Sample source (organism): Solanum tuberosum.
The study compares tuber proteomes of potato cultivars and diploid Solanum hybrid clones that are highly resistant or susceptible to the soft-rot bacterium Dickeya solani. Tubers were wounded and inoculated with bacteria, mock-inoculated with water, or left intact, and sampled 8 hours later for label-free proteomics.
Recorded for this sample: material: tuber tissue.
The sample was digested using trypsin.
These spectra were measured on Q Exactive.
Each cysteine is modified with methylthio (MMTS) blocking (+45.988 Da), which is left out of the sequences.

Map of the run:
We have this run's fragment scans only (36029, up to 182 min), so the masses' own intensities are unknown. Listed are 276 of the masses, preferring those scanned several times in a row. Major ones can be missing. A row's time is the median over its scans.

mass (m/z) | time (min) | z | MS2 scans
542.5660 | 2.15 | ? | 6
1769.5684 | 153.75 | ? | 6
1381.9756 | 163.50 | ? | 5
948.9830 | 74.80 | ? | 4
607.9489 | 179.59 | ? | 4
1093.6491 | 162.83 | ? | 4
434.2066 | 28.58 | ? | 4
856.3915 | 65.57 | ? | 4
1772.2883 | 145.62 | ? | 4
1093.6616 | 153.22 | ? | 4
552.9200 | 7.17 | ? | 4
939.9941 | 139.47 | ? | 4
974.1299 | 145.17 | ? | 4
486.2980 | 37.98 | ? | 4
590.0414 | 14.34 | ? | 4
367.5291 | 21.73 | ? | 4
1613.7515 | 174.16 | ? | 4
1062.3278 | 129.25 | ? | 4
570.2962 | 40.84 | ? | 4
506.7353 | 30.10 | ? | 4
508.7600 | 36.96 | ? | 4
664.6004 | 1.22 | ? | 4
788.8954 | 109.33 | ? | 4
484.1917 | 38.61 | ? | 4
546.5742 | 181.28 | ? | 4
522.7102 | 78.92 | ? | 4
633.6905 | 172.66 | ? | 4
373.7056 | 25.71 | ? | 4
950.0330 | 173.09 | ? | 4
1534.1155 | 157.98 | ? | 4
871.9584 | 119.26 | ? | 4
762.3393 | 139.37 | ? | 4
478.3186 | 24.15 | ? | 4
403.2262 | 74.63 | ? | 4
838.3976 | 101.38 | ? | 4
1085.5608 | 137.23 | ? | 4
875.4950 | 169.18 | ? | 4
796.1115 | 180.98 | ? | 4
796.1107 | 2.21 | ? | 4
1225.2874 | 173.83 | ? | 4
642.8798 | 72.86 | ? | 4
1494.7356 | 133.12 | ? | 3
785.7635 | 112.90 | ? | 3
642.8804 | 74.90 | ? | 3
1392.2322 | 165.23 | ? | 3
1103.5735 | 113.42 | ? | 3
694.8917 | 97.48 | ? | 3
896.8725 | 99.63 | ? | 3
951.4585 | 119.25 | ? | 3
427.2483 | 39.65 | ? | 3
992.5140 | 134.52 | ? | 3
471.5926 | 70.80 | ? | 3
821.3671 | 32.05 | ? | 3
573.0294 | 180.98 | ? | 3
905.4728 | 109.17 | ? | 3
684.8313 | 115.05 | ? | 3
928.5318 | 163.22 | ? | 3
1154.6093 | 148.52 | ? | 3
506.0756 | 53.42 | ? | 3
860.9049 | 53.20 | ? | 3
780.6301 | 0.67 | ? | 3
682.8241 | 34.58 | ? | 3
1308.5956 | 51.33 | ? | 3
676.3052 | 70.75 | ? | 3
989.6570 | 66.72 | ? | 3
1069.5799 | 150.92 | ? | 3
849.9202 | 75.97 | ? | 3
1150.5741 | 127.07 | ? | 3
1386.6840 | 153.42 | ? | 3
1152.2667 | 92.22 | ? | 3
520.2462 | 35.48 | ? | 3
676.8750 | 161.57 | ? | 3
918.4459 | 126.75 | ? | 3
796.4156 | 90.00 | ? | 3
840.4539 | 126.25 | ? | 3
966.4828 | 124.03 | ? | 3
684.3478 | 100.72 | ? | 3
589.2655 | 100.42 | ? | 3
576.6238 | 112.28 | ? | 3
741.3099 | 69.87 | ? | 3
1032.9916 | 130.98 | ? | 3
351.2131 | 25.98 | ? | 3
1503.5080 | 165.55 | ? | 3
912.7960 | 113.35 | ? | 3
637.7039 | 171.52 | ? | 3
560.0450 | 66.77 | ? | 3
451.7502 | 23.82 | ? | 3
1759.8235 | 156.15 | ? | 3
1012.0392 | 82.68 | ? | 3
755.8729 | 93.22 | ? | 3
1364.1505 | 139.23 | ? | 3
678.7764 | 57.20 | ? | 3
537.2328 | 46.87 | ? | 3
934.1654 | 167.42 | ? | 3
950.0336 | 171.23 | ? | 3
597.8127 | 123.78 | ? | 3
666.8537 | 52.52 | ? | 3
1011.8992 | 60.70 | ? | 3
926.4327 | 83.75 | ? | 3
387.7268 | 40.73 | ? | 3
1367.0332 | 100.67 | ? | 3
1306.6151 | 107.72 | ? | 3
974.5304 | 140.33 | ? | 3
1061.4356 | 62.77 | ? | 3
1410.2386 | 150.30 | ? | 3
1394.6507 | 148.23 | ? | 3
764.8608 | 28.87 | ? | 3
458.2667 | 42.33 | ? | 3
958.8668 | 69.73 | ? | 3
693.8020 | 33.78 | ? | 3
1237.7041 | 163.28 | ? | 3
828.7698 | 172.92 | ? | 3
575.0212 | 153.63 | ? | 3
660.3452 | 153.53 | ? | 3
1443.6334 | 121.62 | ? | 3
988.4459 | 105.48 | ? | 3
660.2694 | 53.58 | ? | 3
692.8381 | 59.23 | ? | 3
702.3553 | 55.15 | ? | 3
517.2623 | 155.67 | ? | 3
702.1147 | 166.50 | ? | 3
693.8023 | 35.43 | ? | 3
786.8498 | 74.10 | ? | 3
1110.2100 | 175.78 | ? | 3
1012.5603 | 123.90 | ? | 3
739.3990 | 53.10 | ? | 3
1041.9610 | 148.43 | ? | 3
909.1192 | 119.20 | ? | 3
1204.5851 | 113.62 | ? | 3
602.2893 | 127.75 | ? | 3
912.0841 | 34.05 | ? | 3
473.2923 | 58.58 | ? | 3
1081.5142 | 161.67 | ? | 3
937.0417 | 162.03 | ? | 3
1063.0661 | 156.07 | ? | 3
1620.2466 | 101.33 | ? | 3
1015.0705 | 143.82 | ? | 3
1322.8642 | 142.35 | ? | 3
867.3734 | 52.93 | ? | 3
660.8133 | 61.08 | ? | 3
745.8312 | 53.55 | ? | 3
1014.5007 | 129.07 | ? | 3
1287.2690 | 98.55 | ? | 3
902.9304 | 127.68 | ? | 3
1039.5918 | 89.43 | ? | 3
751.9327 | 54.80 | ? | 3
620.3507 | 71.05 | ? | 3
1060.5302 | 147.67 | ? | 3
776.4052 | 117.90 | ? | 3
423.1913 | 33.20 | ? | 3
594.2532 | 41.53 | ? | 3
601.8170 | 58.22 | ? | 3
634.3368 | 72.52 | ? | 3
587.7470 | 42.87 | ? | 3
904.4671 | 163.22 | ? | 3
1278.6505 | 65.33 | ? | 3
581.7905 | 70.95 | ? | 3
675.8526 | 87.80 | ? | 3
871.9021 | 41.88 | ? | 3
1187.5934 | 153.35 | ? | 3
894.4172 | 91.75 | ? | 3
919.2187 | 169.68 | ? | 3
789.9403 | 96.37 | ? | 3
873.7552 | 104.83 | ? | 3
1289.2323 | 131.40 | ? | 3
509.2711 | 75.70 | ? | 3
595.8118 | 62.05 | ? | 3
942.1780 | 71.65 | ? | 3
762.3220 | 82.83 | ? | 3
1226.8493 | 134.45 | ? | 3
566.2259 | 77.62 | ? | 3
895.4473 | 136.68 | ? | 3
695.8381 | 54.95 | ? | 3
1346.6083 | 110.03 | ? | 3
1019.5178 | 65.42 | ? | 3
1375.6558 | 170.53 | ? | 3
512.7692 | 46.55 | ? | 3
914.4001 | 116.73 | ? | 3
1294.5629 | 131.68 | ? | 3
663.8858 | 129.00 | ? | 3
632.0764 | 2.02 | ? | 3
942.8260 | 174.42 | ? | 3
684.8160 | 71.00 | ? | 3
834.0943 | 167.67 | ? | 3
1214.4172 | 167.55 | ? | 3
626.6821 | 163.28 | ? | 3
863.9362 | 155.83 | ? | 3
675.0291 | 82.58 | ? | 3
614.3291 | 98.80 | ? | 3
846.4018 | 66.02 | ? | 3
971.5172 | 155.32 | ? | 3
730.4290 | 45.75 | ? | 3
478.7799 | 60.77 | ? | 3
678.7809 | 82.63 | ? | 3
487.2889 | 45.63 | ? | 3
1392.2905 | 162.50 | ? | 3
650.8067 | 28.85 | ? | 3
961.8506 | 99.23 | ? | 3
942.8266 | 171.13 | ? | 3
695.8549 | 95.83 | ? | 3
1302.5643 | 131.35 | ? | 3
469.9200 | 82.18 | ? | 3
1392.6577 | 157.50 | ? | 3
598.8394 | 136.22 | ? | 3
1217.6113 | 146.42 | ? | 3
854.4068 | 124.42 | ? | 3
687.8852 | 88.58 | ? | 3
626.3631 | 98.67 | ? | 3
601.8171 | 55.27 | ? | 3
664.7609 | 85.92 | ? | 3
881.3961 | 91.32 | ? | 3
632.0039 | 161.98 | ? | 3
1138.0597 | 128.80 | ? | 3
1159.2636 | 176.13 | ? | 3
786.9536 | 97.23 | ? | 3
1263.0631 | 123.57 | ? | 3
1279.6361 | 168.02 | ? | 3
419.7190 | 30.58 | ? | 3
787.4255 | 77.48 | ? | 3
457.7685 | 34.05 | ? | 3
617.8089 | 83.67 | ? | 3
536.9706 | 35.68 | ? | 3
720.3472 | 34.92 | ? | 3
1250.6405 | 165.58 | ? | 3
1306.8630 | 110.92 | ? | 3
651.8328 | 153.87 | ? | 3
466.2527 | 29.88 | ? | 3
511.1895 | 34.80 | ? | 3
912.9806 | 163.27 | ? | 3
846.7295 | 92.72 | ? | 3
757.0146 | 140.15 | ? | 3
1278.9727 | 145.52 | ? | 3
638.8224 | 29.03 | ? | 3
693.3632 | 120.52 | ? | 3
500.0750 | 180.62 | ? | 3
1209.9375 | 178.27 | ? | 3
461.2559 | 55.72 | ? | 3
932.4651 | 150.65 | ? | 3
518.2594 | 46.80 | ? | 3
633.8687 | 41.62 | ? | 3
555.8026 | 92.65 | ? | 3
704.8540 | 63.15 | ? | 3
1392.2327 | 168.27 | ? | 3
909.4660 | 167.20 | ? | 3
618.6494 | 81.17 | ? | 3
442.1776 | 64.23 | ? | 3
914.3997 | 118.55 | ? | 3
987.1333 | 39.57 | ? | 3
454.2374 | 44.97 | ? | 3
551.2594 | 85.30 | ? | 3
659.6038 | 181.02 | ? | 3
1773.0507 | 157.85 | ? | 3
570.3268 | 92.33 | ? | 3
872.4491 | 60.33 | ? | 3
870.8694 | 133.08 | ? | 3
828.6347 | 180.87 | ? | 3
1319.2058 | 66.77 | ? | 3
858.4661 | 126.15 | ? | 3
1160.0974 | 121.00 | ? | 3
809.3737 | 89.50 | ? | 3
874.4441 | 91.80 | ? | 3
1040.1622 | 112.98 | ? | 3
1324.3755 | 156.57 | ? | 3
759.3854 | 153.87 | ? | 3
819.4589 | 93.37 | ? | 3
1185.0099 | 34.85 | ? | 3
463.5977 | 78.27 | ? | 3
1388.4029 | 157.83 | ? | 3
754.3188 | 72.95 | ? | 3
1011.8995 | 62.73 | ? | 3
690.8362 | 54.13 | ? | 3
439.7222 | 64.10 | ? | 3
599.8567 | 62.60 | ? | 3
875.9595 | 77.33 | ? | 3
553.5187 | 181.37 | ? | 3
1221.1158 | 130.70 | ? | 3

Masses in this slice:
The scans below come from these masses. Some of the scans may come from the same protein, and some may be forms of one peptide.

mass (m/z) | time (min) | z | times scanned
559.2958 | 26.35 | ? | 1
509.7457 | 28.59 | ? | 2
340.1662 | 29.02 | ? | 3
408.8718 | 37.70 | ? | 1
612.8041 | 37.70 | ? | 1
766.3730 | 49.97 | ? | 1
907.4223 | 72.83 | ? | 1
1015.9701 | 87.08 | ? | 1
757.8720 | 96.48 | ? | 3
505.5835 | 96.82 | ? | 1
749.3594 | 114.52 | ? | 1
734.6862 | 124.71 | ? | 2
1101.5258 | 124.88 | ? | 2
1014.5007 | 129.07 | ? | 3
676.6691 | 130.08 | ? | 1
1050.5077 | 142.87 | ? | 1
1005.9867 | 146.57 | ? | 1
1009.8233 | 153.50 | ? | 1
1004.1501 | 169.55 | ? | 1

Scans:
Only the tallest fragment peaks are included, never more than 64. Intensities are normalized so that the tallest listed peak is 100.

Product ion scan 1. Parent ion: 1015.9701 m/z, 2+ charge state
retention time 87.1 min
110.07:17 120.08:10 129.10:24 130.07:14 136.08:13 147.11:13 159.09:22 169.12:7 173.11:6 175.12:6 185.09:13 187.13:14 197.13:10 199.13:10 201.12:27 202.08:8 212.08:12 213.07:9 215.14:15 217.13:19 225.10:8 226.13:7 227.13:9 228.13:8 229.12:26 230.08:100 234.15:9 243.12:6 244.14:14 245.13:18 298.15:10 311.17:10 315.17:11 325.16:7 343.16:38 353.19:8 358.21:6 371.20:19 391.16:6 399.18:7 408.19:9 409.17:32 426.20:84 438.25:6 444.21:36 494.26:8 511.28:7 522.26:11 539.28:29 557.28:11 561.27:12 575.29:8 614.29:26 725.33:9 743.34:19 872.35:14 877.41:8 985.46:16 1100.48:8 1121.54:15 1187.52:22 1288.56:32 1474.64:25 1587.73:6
Assigned peaks:
* 234.15 = y(2)
* 371.20 = y(3)
* 614.29 = y(6)
* 743.34 = y(7)
* 985.46 = y(9)
* 1100.48 = y(10)
* 1187.52 = y(11)
* 1288.56 = y(12)
* 1587.73 = y(14)
* 230.08 = b(2)
* 343.16 = b(3)
* 444.21 = b(4)
* 426.20 = b(4)-H2O
* 539.28 = b(5)-H2O
* 202.08 = a(2)
* 315.17 = a(3)
* 197.13 = int(LT-H2O)
* 215.14 = int(LT)
* 228.13 = int(NL)
* 110.07 = imm H
* 159.09 = imm W
Shortlist:
1) DNLTLWTSDLEEGGEHSK	confident, 99%
Protein: 14-3-3 domain-containing protein (KY290_022346, A0ABQ7V458)

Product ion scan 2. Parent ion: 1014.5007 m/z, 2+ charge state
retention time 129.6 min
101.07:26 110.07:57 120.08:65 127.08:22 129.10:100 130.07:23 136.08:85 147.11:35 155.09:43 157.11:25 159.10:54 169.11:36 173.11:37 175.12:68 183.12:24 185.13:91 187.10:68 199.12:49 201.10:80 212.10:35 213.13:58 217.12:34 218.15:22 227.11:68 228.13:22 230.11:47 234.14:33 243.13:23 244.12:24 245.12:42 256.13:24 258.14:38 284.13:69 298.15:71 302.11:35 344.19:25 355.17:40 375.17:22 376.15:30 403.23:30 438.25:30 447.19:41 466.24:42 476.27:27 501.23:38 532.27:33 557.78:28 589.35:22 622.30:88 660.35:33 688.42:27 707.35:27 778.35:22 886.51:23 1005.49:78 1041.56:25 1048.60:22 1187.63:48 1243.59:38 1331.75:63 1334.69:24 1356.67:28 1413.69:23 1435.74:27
Assigned peaks:
* 175.12 = y(1)
* 403.23 = y(3)
* 532.27 = y(4)
* 1187.63 = y(10)
* 1334.69 = y(11)
* 1435.74 = y(12)
* 230.11 = b(2)
* 212.10 = b(2)-H2O
* 375.17 = b(3)-H2O
* 376.15 = b(3)-NH3
* 447.19 = b(4)-NH3
* 1005.49 = precursor-H2O++
* 120.08 = imm F
* 136.08 = imm Y
Shortlist:
1) QTYAETFGEDLLKELDR	fairly confident, 90%
Protein: Annexin (KY290_022281, A0ABQ7V4Z9)

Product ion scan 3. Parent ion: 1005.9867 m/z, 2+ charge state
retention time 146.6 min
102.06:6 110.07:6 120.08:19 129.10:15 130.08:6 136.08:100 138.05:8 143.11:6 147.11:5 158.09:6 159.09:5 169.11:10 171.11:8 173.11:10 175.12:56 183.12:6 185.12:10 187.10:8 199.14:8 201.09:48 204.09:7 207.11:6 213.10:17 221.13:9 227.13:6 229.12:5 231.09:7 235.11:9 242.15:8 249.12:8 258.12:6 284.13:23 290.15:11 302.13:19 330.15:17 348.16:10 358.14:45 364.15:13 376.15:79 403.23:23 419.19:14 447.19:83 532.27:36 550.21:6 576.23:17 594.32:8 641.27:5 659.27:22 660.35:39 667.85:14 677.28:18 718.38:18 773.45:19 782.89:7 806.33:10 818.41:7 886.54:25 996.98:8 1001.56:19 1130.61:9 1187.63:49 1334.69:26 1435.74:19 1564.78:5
Compared with scan 2, the neutral mass is about 17.03 Da lighter. Shared peaks include scan 2's y(1), y(3), y(4), y(10), y(11) and y(12).
Assigned peaks:
* 175.12 = y(1)
* 290.15 = y(2)
* 403.23 = y(3)
* 532.27 = y(4)
* 773.45 = y(6)
* 886.54 = y(7)
* 1001.56 = y(8)
* 1130.61 = y(9)
* 1187.63 = y(10)
* 594.32 = y(10)++
* 1334.69 = y(11)
* 667.85 = y(11)++
* 1435.74 = y(12)
* 718.38 = y(12)++
* 1564.78 = y(13)
* 782.89 = y(13)++
* 818.41 = y(14)++
* 376.15 = b(3)
* 447.19 = b(4)
* 576.23 = b(5)
* 677.28 = b(6)
* 358.14 = b(3)-H2O
* 659.27 = b(6)-H2O
* 806.33 = b(7)-H2O
* 348.16 = a(3)
* 419.19 = a(4)
* 996.98 = precursor-H2O++
* 229.12 = int(DL)
* 235.11 = int(YA)
* 364.15 = int(YAE)
* 102.06 = imm E
* 120.08 = imm F
* 136.08 = imm Y
Shortlist:
1) (pyro)-QTYAETFGEDLLKELDR	confident, 99%
Protein: Annexin (KY290_022281, A0ABQ7V4Z9)

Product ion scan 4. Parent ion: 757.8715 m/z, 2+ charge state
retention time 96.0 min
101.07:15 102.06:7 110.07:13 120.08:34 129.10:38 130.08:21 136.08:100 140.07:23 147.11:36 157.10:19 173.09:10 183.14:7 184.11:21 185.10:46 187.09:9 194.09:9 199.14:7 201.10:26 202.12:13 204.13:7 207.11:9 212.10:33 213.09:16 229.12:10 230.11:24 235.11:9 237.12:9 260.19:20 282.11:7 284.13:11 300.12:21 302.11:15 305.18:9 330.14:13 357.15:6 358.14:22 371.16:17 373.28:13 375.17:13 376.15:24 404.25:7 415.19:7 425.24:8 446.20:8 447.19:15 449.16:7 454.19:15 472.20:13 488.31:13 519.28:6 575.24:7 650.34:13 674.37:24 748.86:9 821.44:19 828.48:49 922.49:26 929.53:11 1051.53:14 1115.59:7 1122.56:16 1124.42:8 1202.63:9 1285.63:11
Against scan 2, the neutral mass is about 513.26 Da lighter. The peaks in common include scan 2's b(2). Moved by the same mass: scan 2's y(10) to 674.37 (y(6) here), y(11) to 821.44 (y(7) here), y(12) to 922.49 (y(8) here).
Assigned peaks:
* 147.11 = y(1)
* 260.19 = y(2)
* 373.28 = y(3)
* 488.31 = y(4)
* 674.37 = y(6)
* 821.44 = y(7)
* 922.49 = y(8)
* 1051.53 = y(9)
* 1285.63 = y(11)
* 230.11 = b(2)
* 212.10 = b(2)-H2O
* 375.17 = b(3)-H2O
* 376.15 = b(3)-NH3
* 446.20 = b(4)-H2O
* 447.19 = b(4)-NH3
* 575.24 = b(5)-H2O
* 202.12 = a(2)
* 748.86 = precursor-H2O++
* 207.11 = int(YA-CO)
* 229.12 = int(DL)
* 235.11 = int(YA)
* 102.06 = imm E
* 120.08 = imm F
* 136.08 = imm Y
Shortlist:
1) QTYAETFGEDLLK	confident, 99%
Protein: Annexin (KY290_022281, A0ABQ7V4Z9)

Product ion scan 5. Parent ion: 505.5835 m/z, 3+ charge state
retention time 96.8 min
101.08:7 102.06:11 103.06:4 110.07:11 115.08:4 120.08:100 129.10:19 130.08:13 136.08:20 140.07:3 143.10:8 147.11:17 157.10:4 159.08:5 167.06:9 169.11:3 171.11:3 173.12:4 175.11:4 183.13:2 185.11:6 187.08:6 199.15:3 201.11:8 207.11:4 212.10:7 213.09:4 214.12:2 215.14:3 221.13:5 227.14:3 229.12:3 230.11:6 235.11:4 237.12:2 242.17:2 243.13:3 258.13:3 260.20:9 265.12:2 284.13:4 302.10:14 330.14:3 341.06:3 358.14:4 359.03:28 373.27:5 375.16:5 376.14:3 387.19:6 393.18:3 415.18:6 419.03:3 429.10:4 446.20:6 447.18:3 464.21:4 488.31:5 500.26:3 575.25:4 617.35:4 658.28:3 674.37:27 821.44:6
Same neutral mass as scan 4, in a different charge state. Shared peaks include scan 4's b(2), y(2), y(4), y(6) and y(7).
Assigned peaks:
* 260.20 = y(2)
* 488.31 = y(4)
* 617.35 = y(5)
* 674.37 = y(6)
* 821.44 = y(7)
* 230.11 = b(2)
* 393.18 = b(3)
* 464.21 = b(4)
* 212.10 = b(2)-H2O
* 375.16 = b(3)-H2O
* 446.20 = b(4)-H2O
* 575.25 = b(5)-H2O
* 207.11 = int(YA-CO)
* 229.12 = int(DL)
* 235.11 = int(YA)
* 237.12 = int(TY-CO)
* 265.12 = int(TY)
* 415.18 = int(GEDL)
* 120.08 = imm F
* 136.08 = imm Y
Shortlist:
1) QTYAETFGEDLLK	confident, 99%
Protein: Annexin (KY290_022281, A0ABQ7V4Z9)

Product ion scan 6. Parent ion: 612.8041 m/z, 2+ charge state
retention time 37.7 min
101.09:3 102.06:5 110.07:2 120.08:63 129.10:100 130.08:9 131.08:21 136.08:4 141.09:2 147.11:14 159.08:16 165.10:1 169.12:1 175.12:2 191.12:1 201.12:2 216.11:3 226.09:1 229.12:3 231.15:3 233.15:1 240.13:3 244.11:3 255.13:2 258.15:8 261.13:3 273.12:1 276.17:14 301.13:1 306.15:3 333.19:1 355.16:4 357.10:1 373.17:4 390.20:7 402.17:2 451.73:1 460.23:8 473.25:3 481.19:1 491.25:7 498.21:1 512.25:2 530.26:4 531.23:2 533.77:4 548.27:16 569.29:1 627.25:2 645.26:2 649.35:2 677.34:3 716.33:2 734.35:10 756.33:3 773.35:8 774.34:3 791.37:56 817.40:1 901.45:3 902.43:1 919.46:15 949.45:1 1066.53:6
Assigned peaks:
* 147.11 = y(1)
* 390.20 = y(3)
* 548.27 = y(5)
* 734.35 = y(6)
* 791.37 = y(7)
* 919.46 = y(8)
* 460.23 = y(8)++
* 1066.53 = y(9)
* 533.77 = y(9)++
* 569.29 = y(10)++
* 159.08 = b(2)
* 306.15 = b(3)
* 677.34 = b(6)
* 949.45 = b(9)
* 129.10 = y(1)-H2O
* 258.15 = y(2)-H2O
* 373.17 = y(3)-NH3
* 530.26 = y(5)-H2O
* 716.33 = y(6)-H2O
* 773.35 = y(7)-H2O
* 774.34 = y(7)-NH3
* 901.45 = y(8)-H2O
* 902.43 = y(8)-NH3
* 451.73 = y(8)-NH3++
* 473.25 = b(5)-H2O
* 817.40 = b(8)-H2O
* 131.08 = a(2)
* 649.35 = a(6)
* 273.12 = int(GTN)
* 301.13 = int(GWG)
* 333.19 = int(FKG)
* 102.06 = imm E
* 120.08 = imm F
Shortlist:
1) SAFKGWGTNEK	confident, 99%
Protein: Annexin (KY290_022281, A0ABQ7V4Z9)

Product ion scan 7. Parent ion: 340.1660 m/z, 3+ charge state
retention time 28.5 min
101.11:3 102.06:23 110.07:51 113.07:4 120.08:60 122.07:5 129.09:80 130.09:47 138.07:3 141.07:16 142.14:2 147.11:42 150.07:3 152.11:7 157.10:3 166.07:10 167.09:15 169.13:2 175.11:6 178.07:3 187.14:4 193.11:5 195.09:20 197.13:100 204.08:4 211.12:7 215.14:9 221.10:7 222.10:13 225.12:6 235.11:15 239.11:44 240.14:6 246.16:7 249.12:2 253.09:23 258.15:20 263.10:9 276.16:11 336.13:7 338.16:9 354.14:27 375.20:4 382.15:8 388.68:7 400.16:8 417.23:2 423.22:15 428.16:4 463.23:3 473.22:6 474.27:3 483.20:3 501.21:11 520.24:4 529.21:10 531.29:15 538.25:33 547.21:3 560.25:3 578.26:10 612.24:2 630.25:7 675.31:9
Assigned peaks:
* 147.11 = y(1)
* 276.16 = y(2)
* 423.22 = y(3)
* 538.25 = y(4)
* 675.31 = y(5)
* 338.16 = y(5)++
* 388.68 = y(6)++
* 130.09 = y(1)-NH3
* 258.15 = y(2)-H2O
* 520.24 = y(4)-H2O
* 463.23 = b(4)-H2O
* 578.26 = b(5)-H2O
* 215.14 = a(2)
* 336.13 = int(THD-H2O)
* 354.14 = int(THD)
* 400.16 = int(HDF)
* 501.21 = int(THDF)
* 529.21 = int(HDFE)
* 101.11 = imm K
* 110.07 = imm H
* 120.08 = imm F
Shortlist:
1) ELTHDFEK	confident, 99%
Protein: Annexin (KY290_022281, A0ABQ7V4Z9)

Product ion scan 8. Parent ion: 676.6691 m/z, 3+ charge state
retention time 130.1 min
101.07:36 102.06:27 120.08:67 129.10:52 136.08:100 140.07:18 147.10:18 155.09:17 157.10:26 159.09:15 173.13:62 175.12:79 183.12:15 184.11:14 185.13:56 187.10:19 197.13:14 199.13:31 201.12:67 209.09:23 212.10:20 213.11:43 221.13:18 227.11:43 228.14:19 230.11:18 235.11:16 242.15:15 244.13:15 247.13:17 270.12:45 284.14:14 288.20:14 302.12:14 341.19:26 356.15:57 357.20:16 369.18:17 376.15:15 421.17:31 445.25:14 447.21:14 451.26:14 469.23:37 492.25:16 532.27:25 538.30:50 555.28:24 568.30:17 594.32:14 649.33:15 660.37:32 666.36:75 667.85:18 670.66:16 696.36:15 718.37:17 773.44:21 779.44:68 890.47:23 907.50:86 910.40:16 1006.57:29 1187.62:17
The same neutral mass as scan 2, in a different charge state. The peaks in common include scan 2's b(2), y(1), y(4) and y(10).
Assigned peaks:
* 175.12 = y(1)
* 532.27 = y(4)
* 660.37 = y(5)
* 773.44 = y(6)
* 1187.62 = y(10)
* 594.32 = y(10)++
* 667.85 = y(11)++
* 718.37 = y(12)++
* 230.11 = b(2)
* 212.10 = b(2)-H2O
* 376.15 = b(3)-NH3
* 101.07 = a(1)
* 670.66 = precursor-H2O+++
* 102.06 = imm E
* 120.08 = imm F
* 136.08 = imm Y
Shortlist:
1) QTYAETFGEDLLKELDR	confident, 99%
Protein: Annexin (KY290_022281, A0ABQ7V4Z9)
Another precursor seems to contribute: GPDVSVPEELVQIQSYLR, charge 3, m/z 677.03; its peaks: y(2) 288.20, y(3) 451.26, y(4) 538.30, b(6) 555.28, y(5) 666.36, y(6) 779.44, y(7) 907.50, y(8) 1006.57

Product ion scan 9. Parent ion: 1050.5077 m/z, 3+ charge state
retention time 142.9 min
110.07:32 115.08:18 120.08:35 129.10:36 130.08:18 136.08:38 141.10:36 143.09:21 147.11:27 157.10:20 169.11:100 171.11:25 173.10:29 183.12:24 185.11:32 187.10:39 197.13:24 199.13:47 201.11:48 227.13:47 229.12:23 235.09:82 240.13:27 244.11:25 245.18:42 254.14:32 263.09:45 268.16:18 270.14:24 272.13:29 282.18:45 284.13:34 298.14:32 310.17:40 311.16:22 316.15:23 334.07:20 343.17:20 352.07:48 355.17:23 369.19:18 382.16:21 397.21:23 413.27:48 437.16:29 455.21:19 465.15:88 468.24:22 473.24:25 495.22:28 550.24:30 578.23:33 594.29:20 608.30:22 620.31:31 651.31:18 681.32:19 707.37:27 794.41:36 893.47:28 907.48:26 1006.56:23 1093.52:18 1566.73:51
Assigned peaks:
* 310.17 = y(2)
* 473.24 = y(3)
* 620.31 = y(4)
* 1093.52 = y(9)
* 1566.73 = y(14)
* 263.09 = b(2)
* 465.15 = b(4)
* 578.23 = b(5)
* 235.09 = a(2)
* 550.24 = a(5)
* 352.07 = int(CSD)
* 413.27 = int(ILSV)
* 495.22 = int(IDEH)
* 110.07 = imm H
* 120.08 = imm F
* 136.08 = imm Y
Shortlist:
1) ICSDILSVIDEHLVPSSTTGESTVFYYK	fairly confident, 90%
Protein: 14-3-3 domain-containing protein (KY290_022346, A0ABQ7V458)

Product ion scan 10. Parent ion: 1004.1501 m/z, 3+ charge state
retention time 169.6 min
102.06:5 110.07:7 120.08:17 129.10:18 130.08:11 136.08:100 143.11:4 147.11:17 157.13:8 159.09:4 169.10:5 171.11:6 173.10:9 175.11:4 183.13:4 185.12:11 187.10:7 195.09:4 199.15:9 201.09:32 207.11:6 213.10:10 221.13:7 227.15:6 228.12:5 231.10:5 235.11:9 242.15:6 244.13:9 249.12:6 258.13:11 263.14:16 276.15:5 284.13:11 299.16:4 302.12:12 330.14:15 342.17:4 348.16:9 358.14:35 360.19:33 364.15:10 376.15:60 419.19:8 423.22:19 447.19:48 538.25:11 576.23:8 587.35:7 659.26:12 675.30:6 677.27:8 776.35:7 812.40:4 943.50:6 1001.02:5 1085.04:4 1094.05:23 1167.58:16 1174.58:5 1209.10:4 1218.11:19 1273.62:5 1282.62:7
Compared with scan 3, the neutral mass is about 999.47 Da heavier. Recurring here: scan 3's b(3), b(4), b(5) and b(6). Moved by the same mass, divided by the ion's charge: scan 3's y(1) to 1174.58 (y(9) here), y(10)++ to 1094.05 (y(18)++ here), y(11)++ to 1167.58 (y(19)++ here), y(12)++ to 1218.11 (y(20)++ here), y(13)++ to 1282.62 (y(21)++ here).
Assigned peaks:
* 276.15 = y(2)
* 423.22 = y(3)
* 538.25 = y(4)
* 675.30 = y(5)
* 776.35 = y(6)
* 1174.58 = y(9)
* 943.50 = y(15)++
* 1001.02 = y(16)++
* 1094.05 = y(18)++
* 1167.58 = y(19)++
* 1218.11 = y(20)++
* 1282.62 = y(21)++
* 376.15 = b(3)
* 447.19 = b(4)
* 576.23 = b(5)
* 677.27 = b(6)
* 1085.04 = y(18)-H2O++
* 1209.10 = y(20)-H2O++
* 1273.62 = y(21)-H2O++
* 358.14 = b(3)-H2O
* 659.26 = b(6)-H2O
* 348.16 = a(3)
* 419.19 = a(4)
* 221.13 = int(TF-CO)
* 231.10 = int(ET)
* 235.11 = int(YA)
* 249.12 = int(TF)
* 364.15 = int(YAE)
* 102.06 = imm E
* 110.07 = imm H
* 120.08 = imm F
* 136.08 = imm Y
Shortlist:
1) (pyro)-QTYAETFGEDLLKELDRELTHDFEK	confident, 99%
Protein: Annexin (KY290_022281, A0ABQ7V4Z9)

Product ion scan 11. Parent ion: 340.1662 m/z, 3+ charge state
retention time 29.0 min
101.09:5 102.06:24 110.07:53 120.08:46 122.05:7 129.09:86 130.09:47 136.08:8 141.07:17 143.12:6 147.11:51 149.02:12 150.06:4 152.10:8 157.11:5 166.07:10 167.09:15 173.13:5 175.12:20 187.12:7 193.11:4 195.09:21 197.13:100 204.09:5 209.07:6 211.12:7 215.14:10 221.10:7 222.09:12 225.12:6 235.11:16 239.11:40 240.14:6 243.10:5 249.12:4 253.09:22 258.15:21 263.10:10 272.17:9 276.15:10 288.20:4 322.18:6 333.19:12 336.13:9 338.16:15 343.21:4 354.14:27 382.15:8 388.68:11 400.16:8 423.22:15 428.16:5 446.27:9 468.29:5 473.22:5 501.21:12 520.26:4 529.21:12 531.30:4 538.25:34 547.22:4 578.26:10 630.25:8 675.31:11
The same precursor as scan 7. Recurring here: scan 7's y(1), y(2), y(3), y(4), y(5), y(5)++ and y(6)++.
Assigned peaks:
* 147.11 = y(1)
* 276.15 = y(2)
* 423.22 = y(3)
* 538.25 = y(4)
* 675.31 = y(5)
* 338.16 = y(5)++
* 388.68 = y(6)++
* 130.09 = y(1)-NH3
* 258.15 = y(2)-H2O
* 225.12 = b(2)-H2O
* 578.26 = b(5)-H2O
* 215.14 = a(2)
* 354.14 = int(THD)
* 400.16 = int(HDF)
* 501.21 = int(THDF)
* 529.21 = int(HDFE)
* 110.07 = imm H
* 120.08 = imm F
Shortlist:
1) ELTHDFEK	confident, 99%
Protein: Annexin (KY290_022281, A0ABQ7V4Z9)

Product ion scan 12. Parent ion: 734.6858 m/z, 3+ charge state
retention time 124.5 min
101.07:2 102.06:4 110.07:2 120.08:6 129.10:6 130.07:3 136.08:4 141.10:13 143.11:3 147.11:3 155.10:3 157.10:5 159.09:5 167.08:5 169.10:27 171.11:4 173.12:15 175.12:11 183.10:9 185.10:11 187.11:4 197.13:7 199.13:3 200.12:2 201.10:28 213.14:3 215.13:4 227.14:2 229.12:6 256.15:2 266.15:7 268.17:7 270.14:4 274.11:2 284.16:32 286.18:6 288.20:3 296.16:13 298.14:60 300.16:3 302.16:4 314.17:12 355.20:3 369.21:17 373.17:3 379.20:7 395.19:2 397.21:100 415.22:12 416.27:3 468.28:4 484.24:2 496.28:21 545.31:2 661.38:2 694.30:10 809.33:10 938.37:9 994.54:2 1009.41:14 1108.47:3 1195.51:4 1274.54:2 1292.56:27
Assigned peaks:
* 175.12 = y(1)
* 288.20 = y(2)
* 545.31 = y(4)
* 694.30 = y(5)
* 809.33 = y(6)
* 938.37 = y(7)
* 1009.41 = y(8)
* 1108.47 = y(9)
* 1195.51 = y(10)
* 1292.56 = y(11)
* 314.17 = b(3)
* 415.22 = b(4)
* 200.12 = y(3)-NH3++
* 1274.54 = y(11)-H2O
* 296.16 = b(3)-H2O
* 397.21 = b(4)-H2O
* 496.28 = b(5)-H2O
* 286.18 = a(3)
* 171.11 = int(VA)
* 187.11 = int(SV)
* 197.13 = int(VP)
* 229.12 = int(EV)
* 266.15 = int(VPS-H2O)
* 268.17 = int(VPA)
* 284.16 = int(VPS)
* 298.14 = int(PAE)
* 369.21 = int(TVPA)
* 484.24 = int(PSVAE)
Shortlist:
1) (ac)-ASLTVPAEVPSVAEDCEQLR	confident, 99%
Protein: Annexin (KY290_022281, A0ABQ7V4Z9)

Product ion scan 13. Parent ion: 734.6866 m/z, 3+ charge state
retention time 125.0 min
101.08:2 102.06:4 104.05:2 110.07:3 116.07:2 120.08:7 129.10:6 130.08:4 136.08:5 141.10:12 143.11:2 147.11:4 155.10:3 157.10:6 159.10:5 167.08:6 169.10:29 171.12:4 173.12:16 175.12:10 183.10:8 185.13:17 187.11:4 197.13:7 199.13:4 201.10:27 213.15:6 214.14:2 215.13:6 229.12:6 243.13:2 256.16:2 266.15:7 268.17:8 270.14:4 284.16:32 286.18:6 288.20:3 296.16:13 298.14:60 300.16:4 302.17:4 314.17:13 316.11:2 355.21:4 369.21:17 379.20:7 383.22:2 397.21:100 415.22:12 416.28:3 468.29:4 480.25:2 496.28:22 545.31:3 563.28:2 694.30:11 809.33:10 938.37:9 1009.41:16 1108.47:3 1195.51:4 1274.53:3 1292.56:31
The same precursor as scan 12. Recurring here: that scan's y(4), y(5), y(6), y(7), y(8), y(9), y(10) and y(11).
Assigned peaks:
* 175.12 = y(1)
* 288.20 = y(2)
* 545.31 = y(4)
* 694.30 = y(5)
* 809.33 = y(6)
* 938.37 = y(7)
* 1009.41 = y(8)
* 1108.47 = y(9)
* 1195.51 = y(10)
* 1292.56 = y(11)
* 314.17 = b(3)
* 415.22 = b(4)
* 1274.53 = y(11)-H2O
* 296.16 = b(3)-H2O
* 397.21 = b(4)-H2O
* 496.28 = b(5)-H2O
* 286.18 = a(3)
* 197.13 = int(VP)
* 229.12 = int(EV)
* 266.15 = int(VPS-H2O)
* 268.17 = int(VPA)
* 284.16 = int(VPS)
* 298.14 = int(PAE)
* 300.16 = int(AEV)
* 302.17 = int(SLT)
* 316.11 = int(AED)
* 369.21 = int(TVPA)
* 102.06 = imm E
Shortlist:
1) (ac)-ASLTVPAEVPSVAEDCEQLR	confident, 99%
Protein: Annexin (KY290_022281, A0ABQ7V4Z9)

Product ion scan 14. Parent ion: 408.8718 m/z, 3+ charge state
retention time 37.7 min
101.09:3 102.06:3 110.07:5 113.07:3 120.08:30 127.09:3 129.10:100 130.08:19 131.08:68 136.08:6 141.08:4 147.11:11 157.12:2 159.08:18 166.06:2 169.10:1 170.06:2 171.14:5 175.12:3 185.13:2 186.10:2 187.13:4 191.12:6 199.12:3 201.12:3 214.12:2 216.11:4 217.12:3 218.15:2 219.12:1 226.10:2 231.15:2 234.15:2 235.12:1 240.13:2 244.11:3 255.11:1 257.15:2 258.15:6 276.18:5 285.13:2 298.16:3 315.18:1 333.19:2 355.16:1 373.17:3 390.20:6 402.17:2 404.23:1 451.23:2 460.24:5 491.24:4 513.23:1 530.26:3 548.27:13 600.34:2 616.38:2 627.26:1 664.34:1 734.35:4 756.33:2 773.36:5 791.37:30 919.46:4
Same neutral mass as scan 6, in a different charge state and at about the same time. Recurring here: that scan's y(1), y(3), y(5), y(6), y(7), y(8) and y(8)++.
Assigned peaks:
* 147.11 = y(1)
* 390.20 = y(3)
* 491.24 = y(4)
* 548.27 = y(5)
* 734.35 = y(6)
* 791.37 = y(7)
* 919.46 = y(8)
* 460.24 = y(8)++
* 129.10 = y(1)-H2O
* 130.08 = y(1)-NH3
* 258.15 = y(2)-H2O
* 373.17 = y(3)-NH3
* 530.26 = y(5)-H2O
* 773.36 = y(7)-H2O
* 451.23 = y(8)-H2O++
* 131.08 = a(2)
* 244.11 = int(GW)
* 333.19 = int(FKG)
* 404.23 = int(AFKG)
* 102.06 = imm E
* 120.08 = imm F
Shortlist:
1) SAFKGWGTNEK	confident, 99%
Protein: Annexin (KY290_022281, A0ABQ7V4Z9)

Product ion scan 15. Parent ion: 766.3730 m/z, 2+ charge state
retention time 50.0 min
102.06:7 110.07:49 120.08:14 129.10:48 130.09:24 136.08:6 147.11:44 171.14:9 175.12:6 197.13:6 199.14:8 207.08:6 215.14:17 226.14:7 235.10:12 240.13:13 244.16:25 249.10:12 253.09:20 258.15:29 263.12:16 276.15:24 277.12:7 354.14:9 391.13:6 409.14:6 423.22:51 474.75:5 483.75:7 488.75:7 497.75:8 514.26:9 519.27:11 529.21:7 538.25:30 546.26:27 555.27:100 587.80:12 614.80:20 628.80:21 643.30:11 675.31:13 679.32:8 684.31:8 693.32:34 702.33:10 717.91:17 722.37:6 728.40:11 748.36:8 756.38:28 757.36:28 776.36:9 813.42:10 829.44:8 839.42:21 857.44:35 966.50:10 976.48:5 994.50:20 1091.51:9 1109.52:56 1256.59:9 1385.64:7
Compared with scan 11, the neutral mass is about 513.25 Da heavier. Recurring here: scan 11's y(1), y(2), y(3), y(4) and y(5).
Assigned peaks:
* 147.11 = y(1)
* 276.15 = y(2)
* 423.22 = y(3)
* 538.25 = y(4)
* 675.31 = y(5)
* 776.36 = y(6)
* 587.80 = y(9)++
* 514.26 = b(4)
* 643.30 = b(5)
* 857.44 = b(7)
* 994.50 = b(8)
* 497.75 = b(8)++
* 1109.52 = b(9)
* 555.27 = b(9)++
* 1256.59 = b(10)
* 628.80 = b(10)++
* 1385.64 = b(11)
* 693.32 = b(11)++
* 129.10 = y(1)-H2O
* 130.09 = y(1)-NH3
* 258.15 = y(2)-H2O
* 839.42 = b(7)-H2O
* 976.48 = b(8)-H2O
* 488.75 = b(8)-H2O++
* 1091.51 = b(9)-H2O
* 546.26 = b(9)-H2O++
* 684.31 = b(11)-H2O++
* 102.06 = a(1)
* 215.14 = a(2)
* 829.44 = a(7)
* 966.50 = a(8)
* 757.36 = precursor-H2O++
* 253.09 = int(HD)
* 277.12 = int(FE)
* 354.14 = int(THD)
* 529.21 = int(HDFE)
* 110.07 = imm H
* 120.08 = imm F
Shortlist:
1) ELDRELTHDFEK	confident, 99%
Protein: Annexin (KY290_022281, A0ABQ7V4Z9)

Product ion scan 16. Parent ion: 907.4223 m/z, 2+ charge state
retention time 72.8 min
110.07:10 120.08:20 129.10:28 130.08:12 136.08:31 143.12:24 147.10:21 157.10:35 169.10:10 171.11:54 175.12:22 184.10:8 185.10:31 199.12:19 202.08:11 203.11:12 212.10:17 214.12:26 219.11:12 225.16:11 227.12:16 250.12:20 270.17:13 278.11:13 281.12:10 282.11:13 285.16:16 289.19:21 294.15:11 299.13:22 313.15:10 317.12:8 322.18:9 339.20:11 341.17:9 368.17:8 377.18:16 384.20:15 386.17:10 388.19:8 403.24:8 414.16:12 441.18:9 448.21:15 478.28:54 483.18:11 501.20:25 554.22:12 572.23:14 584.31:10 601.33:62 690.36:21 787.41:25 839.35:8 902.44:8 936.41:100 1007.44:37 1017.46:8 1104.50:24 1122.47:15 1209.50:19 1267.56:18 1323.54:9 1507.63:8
Assigned peaks:
* 289.19 = y(3)
* 403.24 = y(4)
* 601.33 = y(6)
* 787.41 = y(7)
* 902.44 = y(8)
* 1017.46 = y(9)
* 1104.50 = y(10)
* 1267.56 = y(11)
* 171.11 = b(2)
* 584.31 = y(6)-NH3
* 143.12 = a(2)
* 285.16 = int(AVN)
* 313.15 = int(PTN)
* 377.18 = int(VNY)
* 414.16 = int(YYS)
* 441.18 = int(NYY)
* 136.08 = imm Y
Shortlist:
1) VAVNYYSDDWPTNAAK	confident, 99%
Protein: Coatomer subunit zeta (KY290_014321, A0ABQ7VRA1)

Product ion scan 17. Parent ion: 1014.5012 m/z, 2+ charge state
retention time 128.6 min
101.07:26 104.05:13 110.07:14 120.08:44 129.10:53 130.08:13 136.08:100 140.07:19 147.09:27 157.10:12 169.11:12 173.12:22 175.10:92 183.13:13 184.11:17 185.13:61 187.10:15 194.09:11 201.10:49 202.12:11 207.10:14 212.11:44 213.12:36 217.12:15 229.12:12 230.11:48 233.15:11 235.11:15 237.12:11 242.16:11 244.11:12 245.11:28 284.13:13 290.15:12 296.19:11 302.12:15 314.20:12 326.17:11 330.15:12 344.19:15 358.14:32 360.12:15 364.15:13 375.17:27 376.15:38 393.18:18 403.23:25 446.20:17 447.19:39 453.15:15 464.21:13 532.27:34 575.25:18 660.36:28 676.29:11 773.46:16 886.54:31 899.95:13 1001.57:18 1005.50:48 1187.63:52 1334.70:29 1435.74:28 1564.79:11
The same precursor as scan 2. The peaks in common include that scan's b(2), y(3), y(4), y(10), y(11) and y(12).
Assigned peaks:
* 290.15 = y(2)
* 403.23 = y(3)
* 532.27 = y(4)
* 660.36 = y(5)
* 773.46 = y(6)
* 886.54 = y(7)
* 1001.57 = y(8)
* 1187.63 = y(10)
* 1334.70 = y(11)
* 1435.74 = y(12)
* 1564.79 = y(13)
* 899.95 = y(15)++
* 230.11 = b(2)
* 393.18 = b(3)
* 464.21 = b(4)
* 212.11 = b(2)-H2O
* 375.17 = b(3)-H2O
* 376.15 = b(3)-NH3
* 446.20 = b(4)-H2O
* 447.19 = b(4)-NH3
* 575.25 = b(5)-H2O
* 676.29 = b(6)-H2O
* 202.12 = a(2)
* 1005.50 = precursor-H2O++
* 229.12 = int(DL)
* 235.11 = int(YA)
* 120.08 = imm F
* 136.08 = imm Y
Shortlist:
1) QTYAETFGEDLLKELDR	confident, 99%
Protein: Annexin (KY290_022281, A0ABQ7V4Z9)

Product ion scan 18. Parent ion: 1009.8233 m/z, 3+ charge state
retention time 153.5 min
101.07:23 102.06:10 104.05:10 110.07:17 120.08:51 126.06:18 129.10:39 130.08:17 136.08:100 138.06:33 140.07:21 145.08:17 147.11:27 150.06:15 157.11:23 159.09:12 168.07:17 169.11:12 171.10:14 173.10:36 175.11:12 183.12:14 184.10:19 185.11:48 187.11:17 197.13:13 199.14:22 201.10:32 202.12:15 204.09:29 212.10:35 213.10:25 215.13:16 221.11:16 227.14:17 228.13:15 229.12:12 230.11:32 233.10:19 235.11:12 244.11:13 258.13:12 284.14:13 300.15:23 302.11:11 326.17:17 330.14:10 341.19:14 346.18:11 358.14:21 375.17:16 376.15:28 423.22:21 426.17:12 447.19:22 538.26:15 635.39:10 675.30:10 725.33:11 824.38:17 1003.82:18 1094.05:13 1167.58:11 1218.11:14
Against scan 10, the neutral mass is about 17.02 Da heavier. The peaks in common include scan 10's y(3), y(5), y(18)++, y(19)++ and y(20)++.
Assigned peaks:
* 423.22 = y(3)
* 675.30 = y(5)
* 1094.05 = y(18)++
* 1167.58 = y(19)++
* 1218.11 = y(20)++
* 230.11 = b(2)
* 212.10 = b(2)-H2O
* 375.17 = b(3)-H2O
* 376.15 = b(3)-NH3
* 447.19 = b(4)-NH3
* 202.12 = a(2)
* 1003.82 = precursor-H2O+++
* 102.06 = imm E
* 110.07 = imm H
* 120.08 = imm F
* 136.08 = imm Y
Shortlist:
1) QTYAETFGEDLLKELDRELTHDFEK	fairly confident, 90%
Protein: Annexin (KY290_022281, A0ABQ7V4Z9)

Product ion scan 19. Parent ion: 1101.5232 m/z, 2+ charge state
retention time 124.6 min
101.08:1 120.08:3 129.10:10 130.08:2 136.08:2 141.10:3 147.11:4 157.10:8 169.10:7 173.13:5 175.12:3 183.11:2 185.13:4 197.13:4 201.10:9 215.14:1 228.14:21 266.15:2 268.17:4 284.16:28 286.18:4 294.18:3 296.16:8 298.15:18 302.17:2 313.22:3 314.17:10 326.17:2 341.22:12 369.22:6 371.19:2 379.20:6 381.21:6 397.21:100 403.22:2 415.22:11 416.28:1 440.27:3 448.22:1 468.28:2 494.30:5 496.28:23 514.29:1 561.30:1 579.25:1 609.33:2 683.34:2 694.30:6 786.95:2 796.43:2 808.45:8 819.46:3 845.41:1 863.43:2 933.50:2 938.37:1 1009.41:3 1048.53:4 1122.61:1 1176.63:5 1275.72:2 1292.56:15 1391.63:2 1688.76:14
Same neutral mass as scan 12, in a different charge state and at about the same time. Recurring here: that scan's b(3), b(4), y(1), y(5), y(7), y(8) and y(11).
Assigned peaks:
* 175.12 = y(1)
* 694.30 = y(5)
* 938.37 = y(7)
* 1009.41 = y(8)
* 1292.56 = y(11)
* 1391.63 = y(12)
* 1688.76 = y(15)
* 314.17 = b(3)
* 415.22 = b(4)
* 514.29 = b(5)
* 296.16 = b(3)-H2O
* 397.21 = b(4)-H2O
* 496.28 = b(5)-H2O
* 286.18 = a(3)
* 197.13 = int(VP)
* 215.14 = int(LT)
* 266.15 = int(VPS-H2O)
* 268.17 = int(VPA)
* 284.16 = int(VPS)
* 302.17 = int(SLT)
* 326.17 = int(EVP)
* 371.19 = int(EQL)
Shortlist:
1) (ac)-ASLTVPAEVPSVAEDCEQLR	fairly confident, 90%
Protein: Annexin (KY290_022281, A0ABQ7V4Z9)

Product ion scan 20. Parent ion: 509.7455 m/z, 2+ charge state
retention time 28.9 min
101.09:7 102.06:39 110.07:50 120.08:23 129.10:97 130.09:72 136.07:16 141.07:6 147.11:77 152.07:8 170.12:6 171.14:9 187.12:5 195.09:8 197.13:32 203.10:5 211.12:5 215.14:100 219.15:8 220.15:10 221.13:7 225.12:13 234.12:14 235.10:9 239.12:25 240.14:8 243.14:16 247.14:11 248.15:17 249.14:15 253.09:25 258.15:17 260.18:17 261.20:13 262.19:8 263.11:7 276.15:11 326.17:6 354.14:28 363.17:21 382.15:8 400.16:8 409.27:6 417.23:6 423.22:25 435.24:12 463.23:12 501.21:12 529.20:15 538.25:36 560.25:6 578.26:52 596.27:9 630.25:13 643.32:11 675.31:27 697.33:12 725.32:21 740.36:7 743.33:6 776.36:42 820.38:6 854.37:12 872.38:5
Same neutral mass as scan 7, at another charge and at about the same time. Shared peaks include scan 7's y(1), y(2), y(3), y(4) and y(5).
Assigned peaks:
* 147.11 = y(1)
* 276.15 = y(2)
* 423.22 = y(3)
* 538.25 = y(4)
* 675.31 = y(5)
* 776.36 = y(6)
* 243.14 = b(2)
* 596.27 = b(5)
* 743.33 = b(6)
* 872.38 = b(7)
* 130.09 = y(1)-NH3
* 258.15 = y(2)-H2O
* 225.12 = b(2)-H2O
* 326.17 = b(3)-H2O
* 463.23 = b(4)-H2O
* 578.26 = b(5)-H2O
* 725.32 = b(6)-H2O
* 363.17 = b(6)-H2O++
* 854.37 = b(7)-H2O
* 102.06 = a(1)
* 215.14 = a(2)
* 211.12 = int(TH-CO)
* 239.12 = int(TH)
* 253.09 = int(HD)
* 354.14 = int(THD)
* 400.16 = int(HDF)
* 501.21 = int(THDF)
* 529.20 = int(HDFE)
* 110.07 = imm H
* 120.08 = imm F
Shortlist:
1) ELTHDFEK	confident, 99%
Protein: Annexin (KY290_022281, A0ABQ7V4Z9)

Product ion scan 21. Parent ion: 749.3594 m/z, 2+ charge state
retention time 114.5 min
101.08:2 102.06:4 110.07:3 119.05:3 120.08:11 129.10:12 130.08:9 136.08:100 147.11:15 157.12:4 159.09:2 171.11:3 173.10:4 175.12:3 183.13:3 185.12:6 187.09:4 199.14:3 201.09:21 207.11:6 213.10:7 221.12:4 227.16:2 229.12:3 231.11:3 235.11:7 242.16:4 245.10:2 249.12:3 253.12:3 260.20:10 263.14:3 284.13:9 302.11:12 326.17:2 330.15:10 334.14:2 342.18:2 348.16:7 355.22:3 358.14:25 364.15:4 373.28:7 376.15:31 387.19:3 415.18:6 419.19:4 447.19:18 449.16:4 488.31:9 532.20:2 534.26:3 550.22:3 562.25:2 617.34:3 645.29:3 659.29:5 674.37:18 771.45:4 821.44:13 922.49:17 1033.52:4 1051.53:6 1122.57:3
Compared with scan 4, this peptide measures about 17.02 Da lighter. Shared peaks include that scan's y(1), y(2), y(3), y(4), y(6), y(7), y(8) and y(9).
Assigned peaks:
* 147.11 = y(1)
* 260.20 = y(2)
* 373.28 = y(3)
* 488.31 = y(4)
* 674.37 = y(6)
* 821.44 = y(7)
* 922.49 = y(8)
* 1051.53 = y(9)
* 1122.57 = y(10)
* 376.15 = b(3)
* 447.19 = b(4)
* 1033.52 = y(9)-H2O
* 358.14 = b(3)-H2O
* 348.16 = a(3)
* 419.19 = a(4)
* 207.11 = int(YA-CO)
* 229.12 = int(DL)
* 235.11 = int(YA)
* 249.12 = int(TF)
* 364.15 = int(YAE)
* 415.18 = int(GEDL)
* 102.06 = imm E
* 120.08 = imm F
* 136.08 = imm Y
Shortlist:
1) (pyro)-QTYAETFGEDLLK	confident, 99%
Protein: Annexin (KY290_022281, A0ABQ7V4Z9)

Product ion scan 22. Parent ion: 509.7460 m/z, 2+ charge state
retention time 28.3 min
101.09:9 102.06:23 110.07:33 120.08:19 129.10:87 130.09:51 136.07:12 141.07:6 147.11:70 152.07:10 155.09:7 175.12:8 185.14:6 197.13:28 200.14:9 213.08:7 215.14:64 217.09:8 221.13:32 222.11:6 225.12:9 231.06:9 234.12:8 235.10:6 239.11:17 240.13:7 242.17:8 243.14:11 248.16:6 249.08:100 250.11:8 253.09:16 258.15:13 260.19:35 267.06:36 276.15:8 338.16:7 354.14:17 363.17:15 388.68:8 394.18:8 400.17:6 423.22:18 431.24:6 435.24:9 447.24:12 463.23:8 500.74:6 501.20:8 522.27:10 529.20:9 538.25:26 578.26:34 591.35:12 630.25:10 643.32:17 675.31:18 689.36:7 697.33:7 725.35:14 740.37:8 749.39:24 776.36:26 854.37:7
The same neutral mass as scan 11, at another charge. The peaks in common include that scan's y(1), y(2), y(3), y(4), y(5), y(5)++ and y(6)++.
Assigned peaks:
* 147.11 = y(1)
* 276.15 = y(2)
* 423.22 = y(3)
* 538.25 = y(4)
* 675.31 = y(5)
* 338.16 = y(5)++
* 776.36 = y(6)
* 388.68 = y(6)++
* 130.09 = y(1)-NH3
* 258.15 = y(2)-H2O
* 225.12 = b(2)-H2O
* 463.23 = b(4)-H2O
* 578.26 = b(5)-H2O
* 363.17 = b(6)-H2O++
* 854.37 = b(7)-H2O
* 102.06 = a(1)
* 215.14 = a(2)
* 500.74 = precursor-H2O++
* 239.11 = int(TH)
* 253.09 = int(HD)
* 354.14 = int(THD)
* 529.20 = int(HDFE)
* 110.07 = imm H
* 120.08 = imm F
Shortlist:
1) ELTHDFEK	confident, 99%
Protein: Annexin (KY290_022281, A0ABQ7V4Z9)

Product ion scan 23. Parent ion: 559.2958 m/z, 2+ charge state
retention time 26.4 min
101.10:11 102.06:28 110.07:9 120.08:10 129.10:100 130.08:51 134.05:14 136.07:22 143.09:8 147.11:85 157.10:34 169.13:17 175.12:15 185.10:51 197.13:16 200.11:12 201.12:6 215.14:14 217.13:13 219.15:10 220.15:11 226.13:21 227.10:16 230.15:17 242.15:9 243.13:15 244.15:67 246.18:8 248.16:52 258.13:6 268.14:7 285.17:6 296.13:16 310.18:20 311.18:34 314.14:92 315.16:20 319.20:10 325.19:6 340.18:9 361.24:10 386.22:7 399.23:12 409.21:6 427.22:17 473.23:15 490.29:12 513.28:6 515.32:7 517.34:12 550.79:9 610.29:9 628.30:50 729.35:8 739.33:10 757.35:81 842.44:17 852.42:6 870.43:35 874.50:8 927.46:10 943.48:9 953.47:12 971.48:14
Assigned peaks:
* 147.11 = y(1)
* 248.16 = y(2)
* 361.24 = y(3)
* 490.29 = y(4)
* 285.17 = b(2)
* 513.28 = b(4)
* 628.30 = b(5)
* 757.35 = b(6)
* 870.43 = b(7)
* 971.48 = b(8)
* 129.10 = y(1)-H2O
* 130.08 = y(1)-NH3
* 230.15 = y(2)-H2O
* 268.14 = b(2)-NH3
* 610.29 = b(5)-H2O
* 739.33 = b(6)-H2O
* 852.42 = b(7)-H2O
* 953.47 = b(8)-H2O
* 729.35 = a(6)
* 842.44 = a(7)
* 943.48 = a(8)
* 550.79 = precursor-NH3++
* 102.06 = imm E
Shortlist:
1) QRVEDELTK	confident, 99%
Protein: 14-3-3 domain-containing protein (KY290_022346, A0ABQ7V458)

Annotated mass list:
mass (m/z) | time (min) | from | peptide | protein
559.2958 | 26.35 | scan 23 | QRVEDELTK | 14-3-3 domain-containing protein (A0ABQ7V458)
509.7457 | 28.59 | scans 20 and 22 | ELTHDFEK | Annexin (A0ABQ7V4Z9)
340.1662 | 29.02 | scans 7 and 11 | ELTHDFEK | Annexin (A0ABQ7V4Z9)
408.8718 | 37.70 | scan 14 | SAFKGWGTNEK | Annexin (A0ABQ7V4Z9)
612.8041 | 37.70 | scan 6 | SAFKGWGTNEK | Annexin (A0ABQ7V4Z9)
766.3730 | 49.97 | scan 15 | ELDRELTHDFEK | Annexin (A0ABQ7V4Z9)
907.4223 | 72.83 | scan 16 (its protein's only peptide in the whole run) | VAVNYYSDDWPTNAAK | Coatomer subunit zeta (A0ABQ7VRA1) (rests on one peptide)
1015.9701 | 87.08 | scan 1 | DNLTLWTSDLEEGGEHSK | 14-3-3 domain-containing protein (A0ABQ7V458)
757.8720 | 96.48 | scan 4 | QTYAETFGEDLLK | Annexin (A0ABQ7V4Z9)
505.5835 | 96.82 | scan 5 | QTYAETFGEDLLK | Annexin (A0ABQ7V4Z9)
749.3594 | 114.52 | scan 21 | (pyro)-QTYAETFGEDLLK | Annexin (A0ABQ7V4Z9)
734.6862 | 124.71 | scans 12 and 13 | (ac)-ASLTVPAEVPSVAEDCEQLR | Annexin (A0ABQ7V4Z9)
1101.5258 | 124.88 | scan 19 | (ac)-ASLTVPAEVPSVAEDCEQLR | Annexin (A0ABQ7V4Z9)
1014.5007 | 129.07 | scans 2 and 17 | QTYAETFGEDLLKELDR | Annexin (A0ABQ7V4Z9)
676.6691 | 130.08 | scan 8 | QTYAETFGEDLLKELDR | Annexin (A0ABQ7V4Z9)
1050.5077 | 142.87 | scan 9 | ICSDILSVIDEHLVPSSTTGESTVFYYK | 14-3-3 domain-containing protein (A0ABQ7V458)
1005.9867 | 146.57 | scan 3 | (pyro)-QTYAETFGEDLLKELDR | Annexin (A0ABQ7V4Z9)
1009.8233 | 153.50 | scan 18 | QTYAETFGEDLLKELDRELTHDFEK | Annexin (A0ABQ7V4Z9)
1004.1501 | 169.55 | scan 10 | (pyro)-QTYAETFGEDLLKELDRELTHDFEK | Annexin (A0ABQ7V4Z9)

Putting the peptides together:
- Scans 1, 9 and 23: 3 peptides of 14-3-3 domain-containing protein (KY290_022346, A0ABQ7V458). These scans cover residues 88-124 and 227-244 of its 252 residues.
- Scans 2, 3, 4, 5, 6, 7, 8, 10, 11, 12, 13, 14, 15, 17, 18, 19, 20, 21 and 22: 7 peptides of Annexin (KY290_022281, A0ABQ7V4Z9). These scans cover residues 2-32 and 51-75 of its 314 residues.